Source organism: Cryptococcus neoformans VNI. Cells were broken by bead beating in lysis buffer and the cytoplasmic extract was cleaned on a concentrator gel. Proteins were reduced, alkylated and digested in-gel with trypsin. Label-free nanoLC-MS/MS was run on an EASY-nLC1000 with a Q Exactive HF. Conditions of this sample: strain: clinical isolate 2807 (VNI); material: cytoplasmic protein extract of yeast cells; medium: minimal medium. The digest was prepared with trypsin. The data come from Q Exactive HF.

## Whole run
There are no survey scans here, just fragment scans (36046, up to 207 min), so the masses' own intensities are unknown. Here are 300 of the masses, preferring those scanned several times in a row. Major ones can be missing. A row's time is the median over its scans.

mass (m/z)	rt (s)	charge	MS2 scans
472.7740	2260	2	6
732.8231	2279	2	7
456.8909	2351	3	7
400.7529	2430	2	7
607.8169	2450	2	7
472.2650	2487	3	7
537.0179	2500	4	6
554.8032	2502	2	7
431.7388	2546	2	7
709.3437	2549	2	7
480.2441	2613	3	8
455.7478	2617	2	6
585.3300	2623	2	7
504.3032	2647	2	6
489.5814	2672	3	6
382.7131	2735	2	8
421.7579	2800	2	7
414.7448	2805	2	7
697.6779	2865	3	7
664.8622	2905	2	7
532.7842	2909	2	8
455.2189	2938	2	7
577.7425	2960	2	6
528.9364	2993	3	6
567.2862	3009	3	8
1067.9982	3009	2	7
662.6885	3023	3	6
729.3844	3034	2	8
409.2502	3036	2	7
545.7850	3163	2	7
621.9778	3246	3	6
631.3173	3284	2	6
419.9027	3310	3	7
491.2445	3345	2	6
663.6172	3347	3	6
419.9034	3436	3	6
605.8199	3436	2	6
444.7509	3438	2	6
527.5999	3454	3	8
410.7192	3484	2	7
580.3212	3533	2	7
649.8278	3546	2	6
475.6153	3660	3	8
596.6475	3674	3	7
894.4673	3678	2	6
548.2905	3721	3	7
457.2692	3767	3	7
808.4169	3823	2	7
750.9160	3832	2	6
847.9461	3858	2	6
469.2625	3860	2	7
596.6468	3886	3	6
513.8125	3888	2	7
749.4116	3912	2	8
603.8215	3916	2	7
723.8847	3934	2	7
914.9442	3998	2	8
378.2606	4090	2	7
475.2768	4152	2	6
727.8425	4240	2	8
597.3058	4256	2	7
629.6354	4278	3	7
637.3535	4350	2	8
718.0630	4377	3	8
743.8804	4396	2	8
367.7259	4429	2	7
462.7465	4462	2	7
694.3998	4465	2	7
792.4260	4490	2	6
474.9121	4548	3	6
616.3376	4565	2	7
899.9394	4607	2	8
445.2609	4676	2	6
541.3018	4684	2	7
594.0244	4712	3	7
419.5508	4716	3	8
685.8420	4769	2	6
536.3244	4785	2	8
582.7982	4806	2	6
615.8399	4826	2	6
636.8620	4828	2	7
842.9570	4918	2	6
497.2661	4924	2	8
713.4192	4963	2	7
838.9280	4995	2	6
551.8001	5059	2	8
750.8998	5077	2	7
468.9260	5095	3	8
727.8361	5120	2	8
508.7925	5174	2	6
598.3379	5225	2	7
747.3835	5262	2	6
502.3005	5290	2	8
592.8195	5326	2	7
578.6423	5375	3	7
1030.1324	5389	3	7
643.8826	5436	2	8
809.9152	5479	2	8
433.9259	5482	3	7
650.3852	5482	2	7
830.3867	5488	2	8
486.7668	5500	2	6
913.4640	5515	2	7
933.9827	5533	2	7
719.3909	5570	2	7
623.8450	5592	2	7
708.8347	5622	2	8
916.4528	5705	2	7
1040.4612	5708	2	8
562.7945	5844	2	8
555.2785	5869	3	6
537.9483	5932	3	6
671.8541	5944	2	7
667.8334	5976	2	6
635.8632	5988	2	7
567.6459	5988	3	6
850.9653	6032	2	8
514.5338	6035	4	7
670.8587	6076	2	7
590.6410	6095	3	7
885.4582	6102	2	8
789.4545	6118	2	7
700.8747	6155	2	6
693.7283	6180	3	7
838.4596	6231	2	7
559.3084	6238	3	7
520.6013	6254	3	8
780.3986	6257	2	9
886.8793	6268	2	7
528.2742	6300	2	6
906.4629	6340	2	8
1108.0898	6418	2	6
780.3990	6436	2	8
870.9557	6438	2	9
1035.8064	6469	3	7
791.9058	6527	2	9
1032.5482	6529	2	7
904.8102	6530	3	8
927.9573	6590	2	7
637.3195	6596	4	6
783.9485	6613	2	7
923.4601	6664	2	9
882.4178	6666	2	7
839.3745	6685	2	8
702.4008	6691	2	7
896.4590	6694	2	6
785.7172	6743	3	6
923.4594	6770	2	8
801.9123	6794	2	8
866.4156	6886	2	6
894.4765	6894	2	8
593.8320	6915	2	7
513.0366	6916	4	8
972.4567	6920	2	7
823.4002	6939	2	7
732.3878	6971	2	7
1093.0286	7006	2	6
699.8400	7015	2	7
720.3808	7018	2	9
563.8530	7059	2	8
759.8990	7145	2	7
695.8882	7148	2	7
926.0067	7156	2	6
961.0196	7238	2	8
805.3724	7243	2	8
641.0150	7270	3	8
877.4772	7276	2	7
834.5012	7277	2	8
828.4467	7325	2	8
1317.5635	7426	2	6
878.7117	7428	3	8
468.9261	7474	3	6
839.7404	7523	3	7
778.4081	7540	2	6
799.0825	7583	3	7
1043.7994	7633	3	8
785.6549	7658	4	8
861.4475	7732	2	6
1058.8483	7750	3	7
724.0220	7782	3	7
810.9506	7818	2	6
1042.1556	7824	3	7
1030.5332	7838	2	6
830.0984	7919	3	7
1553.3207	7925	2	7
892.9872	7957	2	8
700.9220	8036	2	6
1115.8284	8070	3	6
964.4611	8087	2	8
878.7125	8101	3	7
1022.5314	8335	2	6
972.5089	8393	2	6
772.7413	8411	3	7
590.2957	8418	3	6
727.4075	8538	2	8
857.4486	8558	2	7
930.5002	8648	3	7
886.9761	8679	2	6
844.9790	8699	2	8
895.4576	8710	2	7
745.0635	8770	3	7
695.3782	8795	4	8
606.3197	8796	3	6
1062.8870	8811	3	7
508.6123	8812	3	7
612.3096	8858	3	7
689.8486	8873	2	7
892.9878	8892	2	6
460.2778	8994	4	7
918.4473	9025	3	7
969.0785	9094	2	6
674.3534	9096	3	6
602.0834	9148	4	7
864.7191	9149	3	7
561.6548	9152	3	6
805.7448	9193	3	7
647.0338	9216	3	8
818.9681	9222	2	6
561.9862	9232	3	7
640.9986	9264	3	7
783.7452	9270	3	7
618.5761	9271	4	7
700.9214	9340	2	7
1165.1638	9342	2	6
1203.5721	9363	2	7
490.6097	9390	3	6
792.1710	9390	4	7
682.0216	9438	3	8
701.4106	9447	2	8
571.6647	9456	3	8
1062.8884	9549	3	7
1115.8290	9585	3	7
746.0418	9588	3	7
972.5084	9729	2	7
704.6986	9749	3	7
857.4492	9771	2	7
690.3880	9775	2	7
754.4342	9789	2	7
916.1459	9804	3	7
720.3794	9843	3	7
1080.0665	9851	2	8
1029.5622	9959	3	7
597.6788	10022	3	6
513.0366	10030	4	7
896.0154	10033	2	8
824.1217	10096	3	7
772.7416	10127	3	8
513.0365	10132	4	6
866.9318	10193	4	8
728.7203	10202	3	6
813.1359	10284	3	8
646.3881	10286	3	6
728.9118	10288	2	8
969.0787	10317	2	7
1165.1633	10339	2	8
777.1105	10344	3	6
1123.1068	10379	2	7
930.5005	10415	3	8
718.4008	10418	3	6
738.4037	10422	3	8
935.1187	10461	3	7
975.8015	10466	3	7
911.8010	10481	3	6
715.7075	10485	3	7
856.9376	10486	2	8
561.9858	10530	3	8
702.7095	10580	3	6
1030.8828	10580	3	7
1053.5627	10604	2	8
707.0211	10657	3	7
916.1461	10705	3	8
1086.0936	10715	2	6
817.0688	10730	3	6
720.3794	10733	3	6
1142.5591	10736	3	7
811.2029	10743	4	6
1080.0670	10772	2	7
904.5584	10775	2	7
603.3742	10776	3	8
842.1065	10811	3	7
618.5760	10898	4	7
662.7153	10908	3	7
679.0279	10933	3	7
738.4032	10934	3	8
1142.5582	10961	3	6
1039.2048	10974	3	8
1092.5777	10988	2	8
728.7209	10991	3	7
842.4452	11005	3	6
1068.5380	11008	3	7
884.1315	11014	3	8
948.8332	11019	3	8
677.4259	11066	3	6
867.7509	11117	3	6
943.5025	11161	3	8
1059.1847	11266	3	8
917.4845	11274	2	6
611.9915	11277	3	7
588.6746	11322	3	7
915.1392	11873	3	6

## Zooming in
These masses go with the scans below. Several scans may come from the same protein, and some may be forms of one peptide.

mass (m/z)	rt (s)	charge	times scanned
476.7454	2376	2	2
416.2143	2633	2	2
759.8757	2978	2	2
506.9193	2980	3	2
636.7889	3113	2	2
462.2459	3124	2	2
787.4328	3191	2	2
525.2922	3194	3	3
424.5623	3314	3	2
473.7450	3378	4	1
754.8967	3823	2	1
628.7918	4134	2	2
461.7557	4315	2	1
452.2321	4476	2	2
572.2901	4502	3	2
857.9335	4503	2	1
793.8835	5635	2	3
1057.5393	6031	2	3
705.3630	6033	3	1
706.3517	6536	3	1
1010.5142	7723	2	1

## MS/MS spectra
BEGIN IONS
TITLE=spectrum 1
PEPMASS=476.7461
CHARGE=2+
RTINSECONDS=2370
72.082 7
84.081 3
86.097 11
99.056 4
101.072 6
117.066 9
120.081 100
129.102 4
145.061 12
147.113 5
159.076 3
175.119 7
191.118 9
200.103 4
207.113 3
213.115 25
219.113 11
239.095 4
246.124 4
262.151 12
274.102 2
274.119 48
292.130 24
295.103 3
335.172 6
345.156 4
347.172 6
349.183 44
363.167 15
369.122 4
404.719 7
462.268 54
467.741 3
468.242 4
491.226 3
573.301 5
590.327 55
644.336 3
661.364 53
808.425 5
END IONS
Interpretation: GSFAQLSSR
Assignment confidence: 99%
Other possibilities: none close
Ion assignments:
120.08 F immonium
590.33 y5
462.27 y4
661.36 y6
274.12 b3-H2O
349.18 y3
292.13 b3
363.17 b4
262.15 y2
145.06 b2
86.10 L/I immonium
219.11 internal FA
117.07 a2
191.12 internal FA-CO
175.12 y1
404.72 y7++
101.07 Q immonium
347.17 internal FAQ
335.17 a4
573.30 y5-NH3
808.43 y7
200.10 internal AQ
345.16 b4-H2O
468.24 precursor-H2O++ iso1
467.74 precursor-H2O++
491.23 b5
644.34 y6-NH3

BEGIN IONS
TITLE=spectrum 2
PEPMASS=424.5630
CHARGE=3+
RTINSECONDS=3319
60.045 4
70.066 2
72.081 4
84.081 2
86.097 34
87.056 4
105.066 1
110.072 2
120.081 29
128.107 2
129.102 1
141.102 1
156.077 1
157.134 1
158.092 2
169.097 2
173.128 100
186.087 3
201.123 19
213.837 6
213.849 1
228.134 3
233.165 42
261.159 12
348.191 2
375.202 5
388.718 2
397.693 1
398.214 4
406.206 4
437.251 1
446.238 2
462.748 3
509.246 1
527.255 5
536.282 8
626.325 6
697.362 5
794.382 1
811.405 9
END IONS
Interpretation: SIFINAVEHGGK
Assignment confidence: 99%
Other possibilities: none close
Ion assignments:
173.13 a2
233.17 internal IF-CO
86.10 L/I immonium
120.08 F immonium
201.12 b2
261.16 internal IF
811.41 y8
536.28 y10++
626.33 y6
527.26 y5
375.20 internal FIN
697.36 y7
87.06 N immonium
406.21 y8++
398.21 y4
60.05 a1
72.08 V immonium
462.75 y9++
228.13 internal IN
186.09 internal NA
348.19 b3
110.07 H immonium
84.08 K-NH3 immonium
158.09 internal NA-CO
446.24 internal FINA
129.10 y1-H2O
794.38 y8-NH3
397.69 y8-NH3++
509.25 y5-H2O

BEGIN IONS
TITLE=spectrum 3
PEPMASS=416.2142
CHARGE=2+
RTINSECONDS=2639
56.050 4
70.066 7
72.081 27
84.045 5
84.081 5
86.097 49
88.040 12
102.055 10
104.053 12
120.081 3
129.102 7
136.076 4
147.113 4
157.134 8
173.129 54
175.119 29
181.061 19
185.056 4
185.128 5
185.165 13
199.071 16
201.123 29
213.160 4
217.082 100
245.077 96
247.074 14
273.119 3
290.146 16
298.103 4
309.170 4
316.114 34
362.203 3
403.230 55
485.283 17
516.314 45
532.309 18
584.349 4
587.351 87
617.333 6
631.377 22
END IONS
Interpretation: DEALLDR
Assignment confidence: 99%
Other possibilities: none close
Ion assignments:
217.08 a2
245.08 b2
587.35 y5
403.23 y3
86.10 L/I immonium
516.31 y4
316.11 b3
175.12 y1
290.15 y2
88.04 a1
102.06 E immonium
157.13 internal AL-CO
185.13 internal AL
84.05 E-H2O immonium
298.10 b3-H2O
273.12 y2-NH3

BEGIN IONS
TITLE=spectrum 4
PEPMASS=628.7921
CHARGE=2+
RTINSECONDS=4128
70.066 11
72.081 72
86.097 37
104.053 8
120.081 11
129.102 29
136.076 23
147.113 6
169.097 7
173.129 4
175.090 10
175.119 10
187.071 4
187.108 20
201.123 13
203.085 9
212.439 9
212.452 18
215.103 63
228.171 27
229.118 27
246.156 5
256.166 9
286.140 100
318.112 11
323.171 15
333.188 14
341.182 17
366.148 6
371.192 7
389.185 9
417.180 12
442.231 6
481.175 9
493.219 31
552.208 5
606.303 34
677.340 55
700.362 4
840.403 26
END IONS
Interpretation: VDAMYALC[+57.0215]SAR
Assignment confidence: 99%
Other possibilities: none close
Ion assignments:
286.14 b3
72.08 V immonium
215.10 b2
677.34 y6
86.10 L/I immonium
606.30 y5
493.22 y4
840.40 y7
136.08 Y immonium
187.11 a2
333.19 y3
417.18 b4
318.11 internal DAM
175.09 internal AM-CO
175.12 y1
203.09 internal AM
481.18 internal DAMY
389.19 a4
104.05 M immonium
366.15 internal AMY
246.16 y2
187.07 internal DA

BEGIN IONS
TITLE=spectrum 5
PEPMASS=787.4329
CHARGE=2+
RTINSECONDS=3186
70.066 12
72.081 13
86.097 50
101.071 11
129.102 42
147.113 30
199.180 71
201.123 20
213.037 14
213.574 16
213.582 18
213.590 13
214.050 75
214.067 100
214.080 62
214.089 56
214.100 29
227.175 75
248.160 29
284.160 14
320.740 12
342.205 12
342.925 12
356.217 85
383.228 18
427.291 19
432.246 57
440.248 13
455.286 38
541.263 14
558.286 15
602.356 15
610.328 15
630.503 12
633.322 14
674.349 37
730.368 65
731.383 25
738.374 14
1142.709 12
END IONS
Interpretation: ILEVFNKPSNPSTK
Assignment confidence: 99%
Other possibilities: none close
Ion assignments:
356.22 b3
227.18 b2
199.18 a2
730.37 y7
432.25 y4
86.10 L/I immonium
129.10 y1-H2O
455.29 b4
674.35 y12++
147.11 y1
248.16 y2
427.29 a4
602.36 b5
633.32 y6
72.08 V immonium
342.21 internal LEV
70.07 P immonium

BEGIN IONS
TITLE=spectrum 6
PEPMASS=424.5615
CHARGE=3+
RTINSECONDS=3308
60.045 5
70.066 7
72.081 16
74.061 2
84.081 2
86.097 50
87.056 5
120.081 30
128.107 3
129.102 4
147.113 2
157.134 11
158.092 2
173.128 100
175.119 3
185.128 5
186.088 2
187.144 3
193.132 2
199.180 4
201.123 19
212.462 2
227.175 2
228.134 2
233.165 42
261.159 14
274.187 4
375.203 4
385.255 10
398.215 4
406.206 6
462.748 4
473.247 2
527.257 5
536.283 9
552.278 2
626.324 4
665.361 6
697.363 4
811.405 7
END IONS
The same precursor as scan 2 and at about the same time. The peaks in common include scan 2's y4, y5, y6, y7, y8, y8++, y9++ and y10++.
Interpretation: SIFINAVEHGGK
Assignment confidence: 99%
Other possibilities: none close
Ion assignments:
173.13 a2
86.10 L/I immonium
233.17 internal IF-CO
120.08 F immonium
201.12 b2
72.08 V immonium
261.16 internal IF
536.28 y10++
811.41 y8
406.21 y8++
87.06 N immonium
60.05 a1
527.26 y5
626.32 y6
697.36 y7
129.10 y1-H2O
398.22 y4
462.75 y9++
375.20 internal FIN
228.13 internal IN
74.06 y1++
84.08 K-NH3 immonium
186.09 internal NA
147.11 y1
158.09 internal NA-CO

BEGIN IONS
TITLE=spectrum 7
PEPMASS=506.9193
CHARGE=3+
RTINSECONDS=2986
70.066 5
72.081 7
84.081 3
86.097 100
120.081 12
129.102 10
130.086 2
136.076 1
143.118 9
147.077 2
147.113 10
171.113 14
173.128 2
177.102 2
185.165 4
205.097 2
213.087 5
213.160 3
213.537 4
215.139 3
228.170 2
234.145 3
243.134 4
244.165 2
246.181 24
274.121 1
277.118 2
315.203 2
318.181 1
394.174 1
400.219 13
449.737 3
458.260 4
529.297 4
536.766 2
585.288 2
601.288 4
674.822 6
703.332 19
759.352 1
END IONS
Interpretation: LGFENAKDDAPDVK
Assignment confidence: 99%
Other possibilities: none close
Ion assignments:
86.10 L/I immonium
246.18 y2
703.33 y13++
171.11 b2
120.08 F immonium
129.10 y1-H2O
147.11 y1
143.12 a2
72.08 V immonium
674.82 y12++
213.09 internal PD
70.07 P immonium
529.30 y5
458.26 y4
601.29 y11++
84.08 K-NH3 immonium
130.09 y1-NH3
536.77 y10++
228.17 y2-H2O
205.10 internal GF
177.10 internal GF-CO
277.12 internal FE
759.35 y7
318.18 b3

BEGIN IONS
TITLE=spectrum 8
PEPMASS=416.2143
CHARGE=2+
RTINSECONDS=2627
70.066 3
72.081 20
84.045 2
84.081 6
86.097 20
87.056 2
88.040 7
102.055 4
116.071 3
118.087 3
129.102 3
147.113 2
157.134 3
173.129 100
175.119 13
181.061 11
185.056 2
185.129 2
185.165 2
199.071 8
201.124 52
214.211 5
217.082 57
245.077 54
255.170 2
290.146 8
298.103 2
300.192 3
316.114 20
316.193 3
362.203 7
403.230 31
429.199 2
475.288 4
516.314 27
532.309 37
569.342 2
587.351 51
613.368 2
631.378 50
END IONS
Same precursor as scan 3 and at about the same time. Recurring here: scan 3's b2, b3, y1, y2, y3, y4 and y5.
Interpretation: DEALLDR
Assignment confidence: 99%
Other possibilities: none close
Ion assignments:
217.08 a2
245.08 b2
587.35 y5
403.23 y3
516.31 y4
86.10 L/I immonium
316.11 b3
175.12 y1
290.15 y2
88.04 a1
102.06 E immonium
157.13 internal AL-CO
84.05 E-H2O immonium
298.10 b3-H2O
569.34 y5-H2O
185.13 internal AL
429.20 b4
Likely interfering peptide: SLVGLGGTK [z=2] - y1 147.11, b2 201.12, b3 300.19, y4 362.20, y5 475.29, y6 532.31, y7 631.38

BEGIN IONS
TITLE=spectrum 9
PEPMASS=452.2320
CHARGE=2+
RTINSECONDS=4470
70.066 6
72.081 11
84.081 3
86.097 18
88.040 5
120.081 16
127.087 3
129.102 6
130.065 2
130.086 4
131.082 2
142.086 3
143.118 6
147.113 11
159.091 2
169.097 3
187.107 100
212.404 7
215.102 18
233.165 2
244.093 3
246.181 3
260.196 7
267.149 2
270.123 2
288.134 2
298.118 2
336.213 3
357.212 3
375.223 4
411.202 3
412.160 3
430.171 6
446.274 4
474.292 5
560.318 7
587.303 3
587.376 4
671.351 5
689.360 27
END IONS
Interpretation: DVENWLK
Assignment confidence: 99%
Other possibilities: none close
Ion assignments:
187.11 a2
689.36 y5
86.10 L/I immonium
215.10 b2
147.11 y1
72.08 V immonium
560.32 y4
260.20 y2
129.10 y1-H2O
430.17 internal ENW
88.04 a1
671.35 y5-H2O
446.27 y3
130.09 y1-NH3
412.16 internal ENW-H2O
244.09 internal EN
84.08 K-NH3 immonium
159.09 W immonium

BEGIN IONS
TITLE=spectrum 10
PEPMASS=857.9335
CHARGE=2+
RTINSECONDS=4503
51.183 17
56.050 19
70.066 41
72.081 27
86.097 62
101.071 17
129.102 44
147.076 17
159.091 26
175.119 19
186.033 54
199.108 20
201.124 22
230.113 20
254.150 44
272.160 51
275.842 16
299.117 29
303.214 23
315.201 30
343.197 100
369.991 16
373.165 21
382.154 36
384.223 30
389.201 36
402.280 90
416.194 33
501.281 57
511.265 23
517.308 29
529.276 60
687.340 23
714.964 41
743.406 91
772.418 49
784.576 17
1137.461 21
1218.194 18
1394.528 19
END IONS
Interpretation: LSAAWWEQPEDVRK
Assignment confidence: 99%
Other possibilities: none close
Ion assignments:
343.20 b4
743.41 y6
402.28 y3
86.10 L/I immonium
529.28 b5
501.28 a5
272.16 b3
129.10 y1-H2O
254.15 b3-H2O
70.07 P immonium
416.19 internal SAAW
315.20 a4
517.31 y4
72.08 V immonium
159.09 W immonium
511.27 b5-H2O
303.21 y2
201.12 b2
373.17 internal WW
230.11 internal SAA
101.07 Q immonium

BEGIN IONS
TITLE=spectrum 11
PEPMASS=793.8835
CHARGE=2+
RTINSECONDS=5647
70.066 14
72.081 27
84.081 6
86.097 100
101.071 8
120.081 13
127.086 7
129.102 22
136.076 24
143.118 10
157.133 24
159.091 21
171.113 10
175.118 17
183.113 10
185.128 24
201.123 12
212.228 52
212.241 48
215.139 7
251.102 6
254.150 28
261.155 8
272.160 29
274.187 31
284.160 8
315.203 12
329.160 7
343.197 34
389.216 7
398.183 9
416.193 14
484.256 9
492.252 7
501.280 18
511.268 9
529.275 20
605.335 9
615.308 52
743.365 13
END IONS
Compared with scan 10, the neutral mass is about 128.10 Da lighter. Recurring here: that scan's b2, b3, b4 and b5. Shifted by that mass: that scan's y2 to 175.12 (y1 here), y3 to 274.19 (y2 here), y4 to 389.22 (y3 here), y6 to 615.31 (y5 here).
Interpretation: LSAAWWEQPEDVR
Assignment confidence: 99%
Other possibilities: none close
Ion assignments:
86.10 L/I immonium
615.31 y5
343.20 b4
274.19 y2
272.16 b3
254.15 b3-H2O
72.08 V immonium
159.09 W immonium
529.28 b5
501.28 a5
175.12 y1
70.07 P immonium
416.19 internal SAAW
743.37 y6
315.20 a4
201.12 b2
183.11 b2-H2O
511.27 b5-H2O
101.07 Q immonium
389.22 y3
329.16 internal AAW

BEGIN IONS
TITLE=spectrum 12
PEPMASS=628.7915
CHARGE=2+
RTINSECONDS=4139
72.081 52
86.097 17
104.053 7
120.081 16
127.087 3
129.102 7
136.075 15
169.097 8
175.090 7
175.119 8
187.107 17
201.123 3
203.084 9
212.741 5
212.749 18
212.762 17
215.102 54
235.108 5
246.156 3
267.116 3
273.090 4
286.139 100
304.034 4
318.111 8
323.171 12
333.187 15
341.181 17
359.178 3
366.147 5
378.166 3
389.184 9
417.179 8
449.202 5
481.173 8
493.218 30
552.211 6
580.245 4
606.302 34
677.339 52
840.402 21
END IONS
The same precursor as scan 4 and at about the same time. The peaks in common include scan 4's b4, y1, y2, y3, y4, y5, y6 and y7.
Interpretation: VDAMYALC[+57.0215]SAR
Assignment confidence: 99%
Other possibilities: none close
Ion assignments:
286.14 b3
215.10 b2
677.34 y6
72.08 V immonium
606.30 y5
493.22 y4
840.40 y7
187.11 a2
86.10 L/I immonium
136.08 Y immonium
333.19 y3
203.08 internal AM
389.18 a4
318.11 internal DAM
175.12 y1
417.18 b4
481.17 internal DAMY
175.09 internal AM-CO
104.05 M immonium
366.15 internal AMY
235.11 internal YA
580.25 b5
246.16 y2

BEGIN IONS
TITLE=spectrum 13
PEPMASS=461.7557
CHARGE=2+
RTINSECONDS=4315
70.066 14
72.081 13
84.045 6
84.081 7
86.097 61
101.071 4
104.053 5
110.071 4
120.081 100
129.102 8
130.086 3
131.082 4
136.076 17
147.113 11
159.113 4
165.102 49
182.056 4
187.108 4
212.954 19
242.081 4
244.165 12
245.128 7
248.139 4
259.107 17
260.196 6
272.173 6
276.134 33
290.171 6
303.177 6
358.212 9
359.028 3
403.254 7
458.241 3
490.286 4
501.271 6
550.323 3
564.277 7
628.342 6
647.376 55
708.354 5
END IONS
Interpretation: FQPFLE[+14.0157]K
Assignment confidence: 90%
Other possibilities: none close
Ion assignments:
120.08 F immonium
86.10 L/I immonium
647.38 y5
276.13 b2
259.11 b2-NH3
70.07 P immonium
147.11 y1
358.21 internal PFL
129.10 y1-H2O
403.25 y3
84.08 K-NH3 immonium
245.13 internal PF
501.27 internal PFLE[+14.0157]
290.17 y2
84.05 Q-NH3 immonium
248.14 a2
101.07 Q immonium
130.09 y1-NH3
550.32 y4

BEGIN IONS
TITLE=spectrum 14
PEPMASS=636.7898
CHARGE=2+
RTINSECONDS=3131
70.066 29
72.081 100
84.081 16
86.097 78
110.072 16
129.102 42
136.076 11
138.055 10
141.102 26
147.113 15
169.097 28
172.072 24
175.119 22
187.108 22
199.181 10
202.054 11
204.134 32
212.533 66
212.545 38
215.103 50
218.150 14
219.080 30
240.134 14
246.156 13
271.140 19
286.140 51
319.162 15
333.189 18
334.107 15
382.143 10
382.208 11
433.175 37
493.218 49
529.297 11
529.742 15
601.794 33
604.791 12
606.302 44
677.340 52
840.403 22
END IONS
Compared with scan 4, the neutral mass is about 16.00 Da heavier. The peaks in common include scan 4's b3, y1, y2, y3, y4, y5, y6 and y7. Moved by the same mass: scan 4's b4 to 433.18.
Interpretation: VDAM[+15.9949]YALC[+57.0215]SAR
Assignment confidence: 99%
Other possibilities: none close
Ion assignments:
72.08 V immonium
86.10 L/I immonium
677.34 y6
286.14 b3
215.10 b2
493.22 y4
606.30 y5
433.18 b4
219.08 internal AM[+15.9949]
175.12 y1
187.11 a2
840.40 y7
333.19 y3
334.11 internal DAM[+15.9949]
529.74 y9++
246.16 y2
604.79 precursor-CH4SO++
136.08 Y immonium
382.14 internal AM[+15.9949]Y

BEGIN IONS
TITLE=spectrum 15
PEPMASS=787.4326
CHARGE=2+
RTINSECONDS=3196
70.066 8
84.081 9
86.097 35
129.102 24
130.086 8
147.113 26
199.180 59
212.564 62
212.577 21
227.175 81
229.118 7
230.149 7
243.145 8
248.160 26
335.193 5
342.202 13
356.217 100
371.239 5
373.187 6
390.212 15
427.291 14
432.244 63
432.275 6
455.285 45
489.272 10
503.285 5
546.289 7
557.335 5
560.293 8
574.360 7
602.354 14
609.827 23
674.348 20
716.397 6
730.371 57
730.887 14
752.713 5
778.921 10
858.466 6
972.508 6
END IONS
The same precursor as scan 5 and at about the same time. Shared peaks include that scan's b3, b4, b5, y1, y2, y4, y7 and y12++.
Interpretation: ILEVFNKPSNPSTK
Assignment confidence: 99%
Other possibilities: none close
Ion assignments:
356.22 b3
227.18 b2
432.24 y4
199.18 a2
730.37 y7
455.29 b4
86.10 L/I immonium
248.16 y2
147.11 y1
129.10 y1-H2O
609.83 y11++
674.35 y12++
390.21 internal FNK
730.89 y13++
427.29 a4
602.35 b5
342.20 internal LEV
778.92 precursor-NH3++
489.27 internal LEVF
84.08 K-NH3 immonium
560.29 y10++
243.15 internal NK
70.07 P immonium
130.09 y1-NH3
574.36 a5
546.29 y5
229.12 internal EV
230.15 y2-H2O
716.40 b6
858.47 y8
972.51 y9
335.19 y3

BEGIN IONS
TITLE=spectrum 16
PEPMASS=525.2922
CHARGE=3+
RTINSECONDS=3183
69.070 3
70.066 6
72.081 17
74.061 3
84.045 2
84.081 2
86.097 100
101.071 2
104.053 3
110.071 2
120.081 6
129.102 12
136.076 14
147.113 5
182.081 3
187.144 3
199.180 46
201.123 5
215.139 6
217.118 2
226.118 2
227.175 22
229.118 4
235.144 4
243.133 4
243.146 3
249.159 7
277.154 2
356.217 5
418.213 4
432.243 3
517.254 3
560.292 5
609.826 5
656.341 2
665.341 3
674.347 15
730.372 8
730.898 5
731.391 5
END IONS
Same neutral mass as scan 5, at another charge and at about the same time. The peaks in common include that scan's b2, b3, y1, y4, y7 and y12++.
Interpretation: ILEVFNKPSNPSTK
Assignment confidence: 99%
Other possibilities: none close
Ion assignments:
86.10 L/I immonium
199.18 a2
227.18 b2
72.08 V immonium
674.35 y12++
129.10 y1-H2O
730.37 y7
120.08 F immonium
70.07 P immonium
215.14 internal LE-CO
560.29 y10++
356.22 b3
201.12 internal EV-CO
147.11 y1
609.83 y11++
243.13 internal LE
229.12 internal EV
432.24 y4
665.34 y12-H2O++
243.15 internal NK
74.06 y1++
84.08 K-NH3 immonium
84.05 E-H2O immonium

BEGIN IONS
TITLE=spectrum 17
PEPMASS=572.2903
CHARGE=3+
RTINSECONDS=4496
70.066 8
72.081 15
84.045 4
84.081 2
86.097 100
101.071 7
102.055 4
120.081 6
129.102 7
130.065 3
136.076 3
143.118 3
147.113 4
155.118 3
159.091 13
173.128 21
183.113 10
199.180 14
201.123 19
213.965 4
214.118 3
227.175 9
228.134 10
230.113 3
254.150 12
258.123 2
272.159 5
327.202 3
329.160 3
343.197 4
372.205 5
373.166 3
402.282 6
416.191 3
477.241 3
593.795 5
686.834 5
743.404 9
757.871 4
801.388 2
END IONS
The same neutral mass as scan 10, at another charge and at about the same time. Shared peaks include that scan's b2, b3, b4, y3 and y6.
Interpretation: LSAAWWEQPEDVRK
Assignment confidence: 99%
Other possibilities: none close
Ion assignments:
86.10 L/I immonium
173.13 a2
201.12 b2
72.08 V immonium
159.09 W immonium
254.15 b3-H2O
183.11 b2-H2O
743.40 y6
70.07 P immonium
101.07 Q immonium
129.10 y1-H2O
402.28 y3
593.80 y9++
372.21 y6++
686.83 y10++
272.16 b3
147.11 y1
84.05 E-H2O immonium
102.06 E immonium
343.20 b4
757.87 y12++
329.16 internal AAW
416.19 internal SAAW
373.17 internal WW
230.11 internal SAA
801.39 y13++
258.12 internal AW
84.08 K-NH3 immonium

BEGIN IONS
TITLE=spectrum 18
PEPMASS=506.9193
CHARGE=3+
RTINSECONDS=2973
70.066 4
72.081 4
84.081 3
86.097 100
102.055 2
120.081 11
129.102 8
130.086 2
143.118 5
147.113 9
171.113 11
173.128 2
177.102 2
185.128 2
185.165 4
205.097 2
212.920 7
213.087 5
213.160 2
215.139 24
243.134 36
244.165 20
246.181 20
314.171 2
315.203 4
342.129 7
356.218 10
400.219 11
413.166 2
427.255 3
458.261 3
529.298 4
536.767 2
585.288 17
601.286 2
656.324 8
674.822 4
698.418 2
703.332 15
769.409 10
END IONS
Same precursor as scan 7 and at about the same time. Recurring here: scan 7's y1, y2, y4, y5, y10++, y11++, y12++ and y13++.
Interpretation: LGFENAKDDAPDVK
Assignment confidence: 99%
Other possibilities: none close
Ion assignments:
86.10 L/I immonium
246.18 y2
703.33 y13++
171.11 b2
120.08 F immonium
147.11 y1
129.10 y1-H2O
143.12 a2
213.09 internal PD
674.82 y12++
72.08 V immonium
529.30 y5
70.07 P immonium
458.26 y4
84.08 K-NH3 immonium
130.09 y1-NH3
205.10 internal GF
601.29 y11++
177.10 internal GF-CO
102.06 E immonium
536.77 y10++
Likely interfering peptide: LELAPEDPK [z=2] - b2 243.13, y2 244.17, b3 356.22, b4 427.26, y5 585.29, y6 656.32, y7 769.41

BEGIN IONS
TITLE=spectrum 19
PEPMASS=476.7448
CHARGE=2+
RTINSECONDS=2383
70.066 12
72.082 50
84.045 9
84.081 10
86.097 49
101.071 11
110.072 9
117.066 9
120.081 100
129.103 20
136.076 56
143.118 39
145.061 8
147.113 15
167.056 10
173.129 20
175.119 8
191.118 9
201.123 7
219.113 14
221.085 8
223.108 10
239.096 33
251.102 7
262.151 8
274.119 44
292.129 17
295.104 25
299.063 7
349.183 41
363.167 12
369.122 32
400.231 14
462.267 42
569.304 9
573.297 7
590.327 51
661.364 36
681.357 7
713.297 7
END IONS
The same precursor as scan 1 and at about the same time. The peaks in common include that scan's b3, b4, y1, y2, y3, y4, y5 and y6.
Interpretation: GSFAQLSSR
Assignment confidence: 99%
Other possibilities: none close
Ion assignments:
120.08 F immonium
590.33 y5
86.10 L/I immonium
274.12 b3-H2O
462.27 y4
349.18 y3
661.36 y6
173.13 internal LS-CO
292.13 b3
219.11 internal FA
363.17 b4
101.07 Q immonium
84.05 Q-NH3 immonium
191.12 internal FA-CO
117.07 a2
262.15 y2
145.06 b2
175.12 y1
201.12 internal LS
573.30 y5-NH3

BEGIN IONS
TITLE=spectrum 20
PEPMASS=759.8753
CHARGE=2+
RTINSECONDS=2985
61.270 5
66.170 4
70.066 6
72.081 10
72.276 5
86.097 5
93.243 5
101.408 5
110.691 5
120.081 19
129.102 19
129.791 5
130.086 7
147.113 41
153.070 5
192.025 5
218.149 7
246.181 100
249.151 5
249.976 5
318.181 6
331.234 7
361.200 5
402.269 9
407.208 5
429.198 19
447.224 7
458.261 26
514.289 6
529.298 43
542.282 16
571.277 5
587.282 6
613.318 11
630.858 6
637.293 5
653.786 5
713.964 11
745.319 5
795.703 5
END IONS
Same neutral mass as scan 7, in a different charge state and at about the same time. Shared peaks include scan 7's b3, y1, y2, y4 and y5.
Interpretation: LGFENAKDDAPDVK
Assignment confidence: 90%
Other possibilities: none close
Ion assignments:
246.18 y2
529.30 y5
147.11 y1
458.26 y4
120.08 F immonium
129.10 y1-H2O
72.08 V immonium
130.09 y1-NH3
447.22 b4
318.18 b3
70.07 P immonium
637.29 b12++
86.10 L/I immonium

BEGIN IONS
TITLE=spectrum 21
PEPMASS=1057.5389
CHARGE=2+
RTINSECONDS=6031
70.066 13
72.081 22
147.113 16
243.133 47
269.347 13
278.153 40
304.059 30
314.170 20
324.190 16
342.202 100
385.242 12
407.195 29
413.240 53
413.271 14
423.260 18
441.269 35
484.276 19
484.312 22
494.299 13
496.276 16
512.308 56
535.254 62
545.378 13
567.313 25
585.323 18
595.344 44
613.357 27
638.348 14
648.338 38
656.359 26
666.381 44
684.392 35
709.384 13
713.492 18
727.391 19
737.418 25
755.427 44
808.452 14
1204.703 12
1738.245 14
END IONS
Interpretation: ELVVATAAAAEDPEVIQEMK
Assignment confidence: 99%
Other possibilities: none close
Ion assignments:
342.20 b3
535.25 y4
512.31 b5
243.13 b2
666.38 b7-H2O
595.34 b6-H2O
755.43 b8
278.15 y2
648.34 y5
684.39 b7
441.27 b4
407.20 y3
613.36 b6
567.31 internal PEVIQ
737.42 b8-H2O
484.31 a5
72.08 V immonium
423.26 b4-H2O
324.19 b3-H2O
147.11 y1
808.45 b9-H2O
494.30 b5-H2O
70.07 P immonium

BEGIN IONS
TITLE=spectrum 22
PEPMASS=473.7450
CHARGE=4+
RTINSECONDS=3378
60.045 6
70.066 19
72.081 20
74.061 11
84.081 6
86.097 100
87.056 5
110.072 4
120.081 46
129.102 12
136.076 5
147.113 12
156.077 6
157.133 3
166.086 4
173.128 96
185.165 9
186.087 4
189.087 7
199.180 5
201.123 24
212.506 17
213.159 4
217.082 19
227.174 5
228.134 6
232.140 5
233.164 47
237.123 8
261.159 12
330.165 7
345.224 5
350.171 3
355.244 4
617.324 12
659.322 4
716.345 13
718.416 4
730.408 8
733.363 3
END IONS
Relative to scan 6, the neutral mass is about 620.29 Da heavier. Shared peaks include that scan's b2, y1 and y1++. Shifted by that mass, divided by the ion's charge: that scan's y8++ to 716.35 (y13++ here).
Interpretation: SIFINAVEHGGKAEYEK
Assignment confidence: 90%
Other possibilities: none close
Ion assignments:
86.10 L/I immonium
173.13 a2
233.16 internal IF-CO
120.08 F immonium
201.12 b2
72.08 V immonium
716.35 y13++
261.16 internal IF
129.10 y1-H2O
147.11 y1
74.06 y1++
60.05 a1
228.13 internal IN
84.08 K-NH3 immonium
136.08 Y immonium
87.06 N immonium
110.07 H immonium
659.32 y12++
186.09 internal NA

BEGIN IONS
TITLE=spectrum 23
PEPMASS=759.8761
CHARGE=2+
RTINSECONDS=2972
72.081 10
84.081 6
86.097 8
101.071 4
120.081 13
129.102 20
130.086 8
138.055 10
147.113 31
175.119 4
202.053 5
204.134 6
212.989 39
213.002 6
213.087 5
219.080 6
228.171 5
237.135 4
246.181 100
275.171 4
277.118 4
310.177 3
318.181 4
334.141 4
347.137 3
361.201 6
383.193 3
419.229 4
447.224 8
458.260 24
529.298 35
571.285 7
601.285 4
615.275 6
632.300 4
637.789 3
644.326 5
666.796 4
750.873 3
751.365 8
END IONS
The same neutral mass as scan 7, at another charge and at about the same time. The peaks in common include that scan's b3, y1, y2, y4, y5 and y11++.
Interpretation: LGFENAKDDAPDVK
Assignment confidence: 99%
Other possibilities: none close
Ion assignments:
246.18 y2
529.30 y5
147.11 y1
458.26 y4
129.10 y1-H2O
120.08 F immonium
72.08 V immonium
130.09 y1-NH3
447.22 b4
86.10 L/I immonium
751.37 precursor-NH3++
84.08 K-NH3 immonium
615.28 b6-NH3
644.33 y6
228.17 y2-H2O
213.09 internal PD
318.18 b3
334.14 internal GFE
632.30 b6
601.29 y11++
419.23 a4
277.12 internal FE
750.87 precursor-H2O++
383.19 internal APDV

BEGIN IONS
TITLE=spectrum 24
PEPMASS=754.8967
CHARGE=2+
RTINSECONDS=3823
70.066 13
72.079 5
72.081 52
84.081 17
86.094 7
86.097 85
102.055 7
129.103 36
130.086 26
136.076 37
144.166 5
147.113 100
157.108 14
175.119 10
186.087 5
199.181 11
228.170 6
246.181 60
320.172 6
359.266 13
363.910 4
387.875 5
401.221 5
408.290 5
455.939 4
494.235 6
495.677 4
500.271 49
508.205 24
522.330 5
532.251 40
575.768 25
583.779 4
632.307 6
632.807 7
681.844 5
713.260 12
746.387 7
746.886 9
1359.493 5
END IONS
Interpretation: RYPDGNGLNYLVK
Assignment confidence: 99%
Other possibilities: none close
Ion assignments:
147.11 y1
86.10 L/I immonium
246.18 y2
72.08 V immonium
532.25 b4
136.08 Y immonium
129.10 y1-H2O
130.09 y1-NH3
575.77 b10++
84.08 K-NH3 immonium
359.27 y3
70.07 P immonium
746.89 precursor-NH3++ iso1
632.81 b11++ iso1
746.39 precursor-NH3++
320.17 b2
632.31 b11++
228.17 y2-H2O
494.24 b9++
681.84 b12++
522.33 y4

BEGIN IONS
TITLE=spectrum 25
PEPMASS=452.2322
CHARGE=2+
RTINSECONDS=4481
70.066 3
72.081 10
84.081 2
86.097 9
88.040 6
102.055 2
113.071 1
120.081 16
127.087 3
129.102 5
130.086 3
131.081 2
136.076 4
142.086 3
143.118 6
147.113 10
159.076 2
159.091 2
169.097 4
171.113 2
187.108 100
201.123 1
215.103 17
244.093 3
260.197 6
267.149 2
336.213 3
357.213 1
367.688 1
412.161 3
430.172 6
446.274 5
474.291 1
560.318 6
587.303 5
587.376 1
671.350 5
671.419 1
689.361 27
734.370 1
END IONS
The same precursor as scan 9 and at about the same time. The peaks in common include that scan's b2, y1, y2, y3, y4 and y5.
Interpretation: DVENWLK
Assignment confidence: 99%
Other possibilities: none close
Ion assignments:
187.11 a2
689.36 y5
215.10 b2
147.11 y1
72.08 V immonium
86.10 L/I immonium
560.32 y4
260.20 y2
430.17 internal ENW
88.04 a1
129.10 y1-H2O
446.27 y3
671.35 y5-H2O
130.09 y1-NH3
244.09 internal EN
412.16 internal ENW-H2O
159.09 W immonium
84.08 K-NH3 immonium
102.06 E immonium

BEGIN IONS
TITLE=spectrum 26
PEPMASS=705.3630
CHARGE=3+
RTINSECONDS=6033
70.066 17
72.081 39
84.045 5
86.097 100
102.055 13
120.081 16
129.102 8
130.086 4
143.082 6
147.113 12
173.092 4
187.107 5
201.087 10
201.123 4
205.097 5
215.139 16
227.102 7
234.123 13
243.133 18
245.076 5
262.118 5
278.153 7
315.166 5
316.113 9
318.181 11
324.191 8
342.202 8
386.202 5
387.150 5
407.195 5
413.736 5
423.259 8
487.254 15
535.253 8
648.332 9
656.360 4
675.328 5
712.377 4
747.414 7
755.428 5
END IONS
Same neutral mass as scan 21, at another charge and at about the same time. The peaks in common include scan 21's b2, b3, b8, y1, y2, y3, y4 and y5.
Interpretation: ELVVATAAAAEDPEVIQEMK
Assignment confidence: 99%
Other possibilities: none close
Ion assignments:
86.10 L/I immonium
72.08 V immonium
243.13 b2
70.07 P immonium
215.14 a2
487.25 y8++
102.06 a1
147.11 y1
201.09 internal AE
316.11 internal AED
648.33 y5
129.10 y1-H2O
342.20 b3
423.26 b4-H2O
324.19 b3-H2O
535.25 y4
227.10 internal PE
278.15 y2
143.08 internal AA
755.43 b8
245.08 internal ED
387.15 internal AAED
84.05 E-H2O immonium
407.20 y3
315.17 internal ATAA
130.09 y1-NH3
173.09 internal AT

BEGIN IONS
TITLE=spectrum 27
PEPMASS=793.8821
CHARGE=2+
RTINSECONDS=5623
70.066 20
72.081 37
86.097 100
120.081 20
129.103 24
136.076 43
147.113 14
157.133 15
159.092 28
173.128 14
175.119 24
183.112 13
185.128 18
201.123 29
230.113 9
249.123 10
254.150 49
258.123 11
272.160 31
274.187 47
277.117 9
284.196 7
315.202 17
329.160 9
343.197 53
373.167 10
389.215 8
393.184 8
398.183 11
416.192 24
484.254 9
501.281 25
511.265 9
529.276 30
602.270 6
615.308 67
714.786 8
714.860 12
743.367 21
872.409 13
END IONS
Same precursor as scan 11 and at about the same time. Recurring here: scan 11's b3, b4, b5, y1, y2, y3, y5 and y6.
Interpretation: LSAAWWEQPEDVR
Assignment confidence: 99%
Other possibilities: none close
Ion assignments:
86.10 L/I immonium
615.31 y5
343.20 b4
254.15 b3-H2O
274.19 y2
72.08 V immonium
272.16 b3
529.28 b5
201.12 b2
159.09 W immonium
501.28 a5
175.12 y1
416.19 internal SAAW
743.37 y6
70.07 P immonium
315.20 a4
173.13 a2
183.11 b2-H2O
872.41 y7
258.12 internal AW
373.17 internal WW
511.27 b5-H2O
329.16 internal AAW
230.11 internal SAA
389.22 y3

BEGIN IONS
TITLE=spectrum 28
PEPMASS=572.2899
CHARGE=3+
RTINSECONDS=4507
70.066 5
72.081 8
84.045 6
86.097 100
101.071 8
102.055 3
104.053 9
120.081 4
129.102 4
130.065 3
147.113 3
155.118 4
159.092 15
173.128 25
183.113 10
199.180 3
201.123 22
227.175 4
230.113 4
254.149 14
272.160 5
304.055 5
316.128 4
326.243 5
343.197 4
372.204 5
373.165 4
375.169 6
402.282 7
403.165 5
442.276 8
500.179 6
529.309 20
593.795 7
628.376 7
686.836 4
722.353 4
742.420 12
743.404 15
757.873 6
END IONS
Same precursor as scan 17 and at about the same time. The peaks in common include scan 17's b4, y1, y3, y6, y6++, y9++, y10++ and y12++.
Interpretation: LSAAWWEQPEDVRK
Assignment confidence: 99%
Other possibilities: none close
Ion assignments:
86.10 L/I immonium
173.13 a2
201.12 b2
743.40 y6
159.09 W immonium
254.15 b3-H2O
183.11 b2-H2O
101.07 Q immonium
72.08 V immonium
593.80 y9++
402.28 y3
84.05 E-H2O immonium
757.87 y12++
272.16 b3
70.07 P immonium
372.20 y6++
129.10 y1-H2O
373.17 internal WW
686.84 y10++
343.20 b4
722.35 y11++
316.13 internal WE
230.11 internal SAA
102.06 E immonium
147.11 y1

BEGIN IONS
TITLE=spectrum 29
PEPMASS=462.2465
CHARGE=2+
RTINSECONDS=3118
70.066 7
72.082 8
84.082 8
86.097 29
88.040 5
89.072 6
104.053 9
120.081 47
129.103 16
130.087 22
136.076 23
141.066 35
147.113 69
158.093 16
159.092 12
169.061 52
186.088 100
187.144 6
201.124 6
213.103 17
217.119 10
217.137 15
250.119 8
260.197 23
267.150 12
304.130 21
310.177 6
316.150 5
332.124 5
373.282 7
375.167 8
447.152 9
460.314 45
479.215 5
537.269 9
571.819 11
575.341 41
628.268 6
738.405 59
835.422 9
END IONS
Interpretation: ANYDSLIK
Assignment confidence: 99%
Other possibilities: none close
Ion assignments:
186.09 b2
147.11 y1
738.41 y6
169.06 b2-NH3
460.31 y4
575.34 y5
86.10 L/I immonium
260.20 y2
136.08 Y immonium
130.09 y1-NH3
158.09 a2
129.10 y1-H2O
447.15 b4-NH3
835.42 y7-NH3
84.08 K-NH3 immonium
373.28 y3
201.12 internal SL
479.22 internal YDSL
316.15 internal DSL
88.04 D immonium
332.12 b3-NH3

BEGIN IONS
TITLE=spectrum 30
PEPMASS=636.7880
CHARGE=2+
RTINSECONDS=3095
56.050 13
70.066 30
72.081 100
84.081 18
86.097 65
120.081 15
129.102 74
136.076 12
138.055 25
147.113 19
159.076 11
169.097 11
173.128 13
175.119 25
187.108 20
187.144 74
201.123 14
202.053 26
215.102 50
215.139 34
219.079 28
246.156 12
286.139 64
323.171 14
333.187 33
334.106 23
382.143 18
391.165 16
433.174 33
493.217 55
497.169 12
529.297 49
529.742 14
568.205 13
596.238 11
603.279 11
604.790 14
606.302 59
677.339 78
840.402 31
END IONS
The same precursor as scan 14. Recurring here: that scan's y1, y2, y3, y4, y5, y6, y7 and y9++.
Interpretation: VDAM[+15.9949]YALC[+57.0215]SAR
Assignment confidence: 99%
Other possibilities: none close
Ion assignments:
72.08 V immonium
677.34 y6
86.10 L/I immonium
286.14 b3
606.30 y5
493.22 y4
215.10 b2
433.17 b4
333.19 y3
840.40 y7
219.08 internal AM[+15.9949]
175.12 y1
334.11 internal DAM[+15.9949]
187.11 a2
382.14 internal AM[+15.9949]Y
529.74 y9++
604.79 precursor-CH4SO++
136.08 Y immonium
246.16 y2
497.17 internal DAM[+15.9949]Y
596.24 b5
159.08 internal SA
603.28 b6-CH4SO

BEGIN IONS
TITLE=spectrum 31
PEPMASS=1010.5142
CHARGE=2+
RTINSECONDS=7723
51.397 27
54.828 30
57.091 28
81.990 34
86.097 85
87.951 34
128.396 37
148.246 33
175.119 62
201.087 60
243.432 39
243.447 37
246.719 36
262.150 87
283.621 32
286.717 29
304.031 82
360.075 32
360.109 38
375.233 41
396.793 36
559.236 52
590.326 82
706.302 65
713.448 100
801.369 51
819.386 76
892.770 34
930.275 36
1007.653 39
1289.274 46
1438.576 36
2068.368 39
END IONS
Interpretation: GAAETEFLPWSQIGSALSR
Assignment confidence: 85%
Other possibilities: none close
Ion assignments:
262.15 y2
86.10 L/I immonium
590.33 y6
819.39 b8
706.30 b7
175.12 y1
559.24 b6
801.37 b8-H2O
375.23 y3

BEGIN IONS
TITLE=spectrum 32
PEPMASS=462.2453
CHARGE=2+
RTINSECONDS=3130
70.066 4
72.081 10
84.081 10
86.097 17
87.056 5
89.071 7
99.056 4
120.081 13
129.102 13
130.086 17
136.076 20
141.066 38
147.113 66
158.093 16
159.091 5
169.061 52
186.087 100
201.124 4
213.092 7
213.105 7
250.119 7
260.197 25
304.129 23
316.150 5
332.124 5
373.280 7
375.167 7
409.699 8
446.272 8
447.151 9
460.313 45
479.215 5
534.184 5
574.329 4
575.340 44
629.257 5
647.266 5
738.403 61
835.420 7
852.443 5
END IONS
The same precursor as scan 29 and at about the same time. Recurring here: scan 29's b2, y1, y2, y3, y4, y5 and y6.
Interpretation: ANYDSLIK
Assignment confidence: 99%
Other possibilities: none close
Ion assignments:
186.09 b2
147.11 y1
738.40 y6
169.06 b2-NH3
460.31 y4
575.34 y5
260.20 y2
136.08 Y immonium
130.09 y1-NH3
86.10 L/I immonium
158.09 a2
129.10 y1-H2O
84.08 K-NH3 immonium
447.15 b4-NH3
835.42 y7-NH3
373.28 y3
87.06 N immonium
316.15 internal DSL
332.12 b3-NH3
852.44 y7
647.27 b6-NH3
534.18 b5-NH3
479.22 internal YDSL
201.12 internal SL

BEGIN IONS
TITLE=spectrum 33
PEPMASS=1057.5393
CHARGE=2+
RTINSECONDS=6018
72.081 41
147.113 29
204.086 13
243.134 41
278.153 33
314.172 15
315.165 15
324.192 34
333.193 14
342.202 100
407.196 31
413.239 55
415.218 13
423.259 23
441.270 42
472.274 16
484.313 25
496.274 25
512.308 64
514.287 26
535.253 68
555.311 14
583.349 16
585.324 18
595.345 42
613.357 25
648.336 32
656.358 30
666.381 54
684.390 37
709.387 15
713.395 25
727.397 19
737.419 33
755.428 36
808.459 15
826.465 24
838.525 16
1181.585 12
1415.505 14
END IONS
Same precursor as scan 21 and at about the same time. Shared peaks include that scan's b6, b7, b8, y1, y2, y3, y4 and y5.
Interpretation: ELVVATAAAAEDPEVIQEMK
Assignment confidence: 99%
Other possibilities: none close
Ion assignments:
342.20 b3
535.25 y4
512.31 b5
666.38 b7-H2O
441.27 b4
595.35 b6-H2O
72.08 V immonium
243.13 b2
684.39 b7
755.43 b8
324.19 b3-H2O
737.42 b8-H2O
278.15 y2
648.34 y5
407.20 y3
147.11 y1
613.36 b6
484.31 a5
826.47 b9
423.26 b4-H2O
315.17 internal ATAA
808.46 b9-H2O

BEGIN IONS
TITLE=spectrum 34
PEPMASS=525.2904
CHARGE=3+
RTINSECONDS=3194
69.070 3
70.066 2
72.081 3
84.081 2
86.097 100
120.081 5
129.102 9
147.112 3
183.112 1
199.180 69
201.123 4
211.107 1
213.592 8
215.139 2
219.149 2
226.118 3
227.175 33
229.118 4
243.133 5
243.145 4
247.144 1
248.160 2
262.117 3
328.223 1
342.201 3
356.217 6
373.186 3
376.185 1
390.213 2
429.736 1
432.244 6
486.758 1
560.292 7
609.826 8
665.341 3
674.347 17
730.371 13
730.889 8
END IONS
Same neutral mass as scan 15, in a different charge state and at about the same time. Shared peaks include that scan's y1, y2, y4, y7, y10++, y11++, y12++ and y13++.
Interpretation: ILEVFNKPSNPSTK
Assignment confidence: 99%
Other possibilities: none close
Ion assignments:
86.10 L/I immonium
199.18 a2
227.18 b2
674.35 y12++
730.37 y7
129.10 y1-H2O
730.89 y13++
609.83 y11++
560.29 y10++
432.24 y4
356.22 b3
243.13 internal LE
120.08 F immonium
243.15 internal NK
201.12 internal EV-CO
229.12 internal EV
147.11 y1
665.34 y12-H2O++
72.08 V immonium
262.12 internal FN
342.20 internal LEV
248.16 y2
390.21 internal FNK
215.14 internal LE-CO
84.08 K-NH3 immonium
70.07 P immonium
219.15 internal VF-CO
486.76 y9++
211.11 internal EV-H2O
247.14 internal VF
429.74 y8++
376.19 internal EVF
328.22 a3

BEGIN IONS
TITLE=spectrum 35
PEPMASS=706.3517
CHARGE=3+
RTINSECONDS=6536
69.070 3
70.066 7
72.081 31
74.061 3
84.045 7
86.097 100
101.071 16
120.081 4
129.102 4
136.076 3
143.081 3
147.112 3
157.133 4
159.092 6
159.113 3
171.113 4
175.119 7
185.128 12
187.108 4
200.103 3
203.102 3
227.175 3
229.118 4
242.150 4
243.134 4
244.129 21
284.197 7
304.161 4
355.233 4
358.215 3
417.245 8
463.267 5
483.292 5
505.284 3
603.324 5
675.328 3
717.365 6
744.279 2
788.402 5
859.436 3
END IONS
Interpretation: LAVAQTC[+57.0215]DSIQAAANWIER
Assignment confidence: 99%
Other possibilities: none close
Ion assignments:
86.10 L/I immonium
72.08 V immonium
101.07 Q immonium
185.13 b2
417.25 y3
284.20 b3
175.12 y1
84.05 E-H2O immonium
717.37 y5
159.09 W immonium
788.40 y6
483.29 b5
603.32 y4
355.23 b4
157.13 a2
243.13 internal IE
304.16 y2
171.11 internal AV
242.15 internal IQ
200.10 internal AQ
859.44 y7
74.06 T immonium
143.08 internal AA

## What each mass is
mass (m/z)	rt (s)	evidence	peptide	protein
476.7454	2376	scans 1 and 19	GSFAQLSSR	Aminopeptidase 2 (J9VLP9)
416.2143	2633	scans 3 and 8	DEALLDR	Aminopeptidase 2 (J9VLP9)
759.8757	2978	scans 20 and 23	LGFENAKDDAPDVK	Aminopeptidase 2 (J9VLP9)
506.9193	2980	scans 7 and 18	LGFENAKDDAPDVK	Aminopeptidase 2 (J9VLP9)
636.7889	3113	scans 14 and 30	VDAM[+15.9949]YALC[+57.0215]SAR	Aminopeptidase 2 (J9VLP9)
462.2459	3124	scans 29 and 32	ANYDSLIK	Aminopeptidase 2 (J9VLP9)
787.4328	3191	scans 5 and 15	ILEVFNKPSNPSTK	Aminopeptidase 2 (J9VLP9)
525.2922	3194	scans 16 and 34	ILEVFNKPSNPSTK	Aminopeptidase 2 (J9VLP9)
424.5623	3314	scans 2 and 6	SIFINAVEHGGK	Aminopeptidase 2 (J9VLP9)
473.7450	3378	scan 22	SIFINAVEHGGKAEYEK	Aminopeptidase 2 (J9VLP9)
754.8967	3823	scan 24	RYPDGNGLNYLVK	Aminopeptidase 2 (J9VLP9)
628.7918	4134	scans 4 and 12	VDAMYALC[+57.0215]SAR	Aminopeptidase 2 (J9VLP9)
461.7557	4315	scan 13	FQPFLE[+14.0157]K	Aminopeptidase 2 (J9VLP9)
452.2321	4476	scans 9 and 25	DVENWLK	Aminopeptidase 2 (J9VLP9)
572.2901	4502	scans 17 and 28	LSAAWWEQPEDVRK	Aminopeptidase 2 (J9VLP9)
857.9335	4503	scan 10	LSAAWWEQPEDVRK	Aminopeptidase 2 (J9VLP9)
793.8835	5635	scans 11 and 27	LSAAWWEQPEDVR	Aminopeptidase 2 (J9VLP9)
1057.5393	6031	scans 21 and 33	ELVVATAAAAEDPEVIQEMK	Aminopeptidase 2 (J9VLP9)
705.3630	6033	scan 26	ELVVATAAAAEDPEVIQEMK	Aminopeptidase 2 (J9VLP9)
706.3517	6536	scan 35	LAVAQTC[+57.0215]DSIQAAANWIER	Aminopeptidase 2 (J9VLP9)
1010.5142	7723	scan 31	GAAETEFLPWSQIGSALSR	Aminopeptidase 2 (J9VLP9)

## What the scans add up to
- Scans 1, 2, 3, 4, 5, 6, 7, 8, 9, 10, 11, 12, 13, 14, 15, 16, 17, 18, 19, 20, 21, 22, 23, 24, 25, 26, 27, 28, 29, 30, 31, 32, 33, 34 and 35: 16 peptides of Aminopeptidase 2 (CNAG_04009, J9VLP9). These scans cover residues 740-772, 789-802, 806-825, 828-834, 847-895, 932-961, 981-999 and 1003-1009 of its 1014 residues.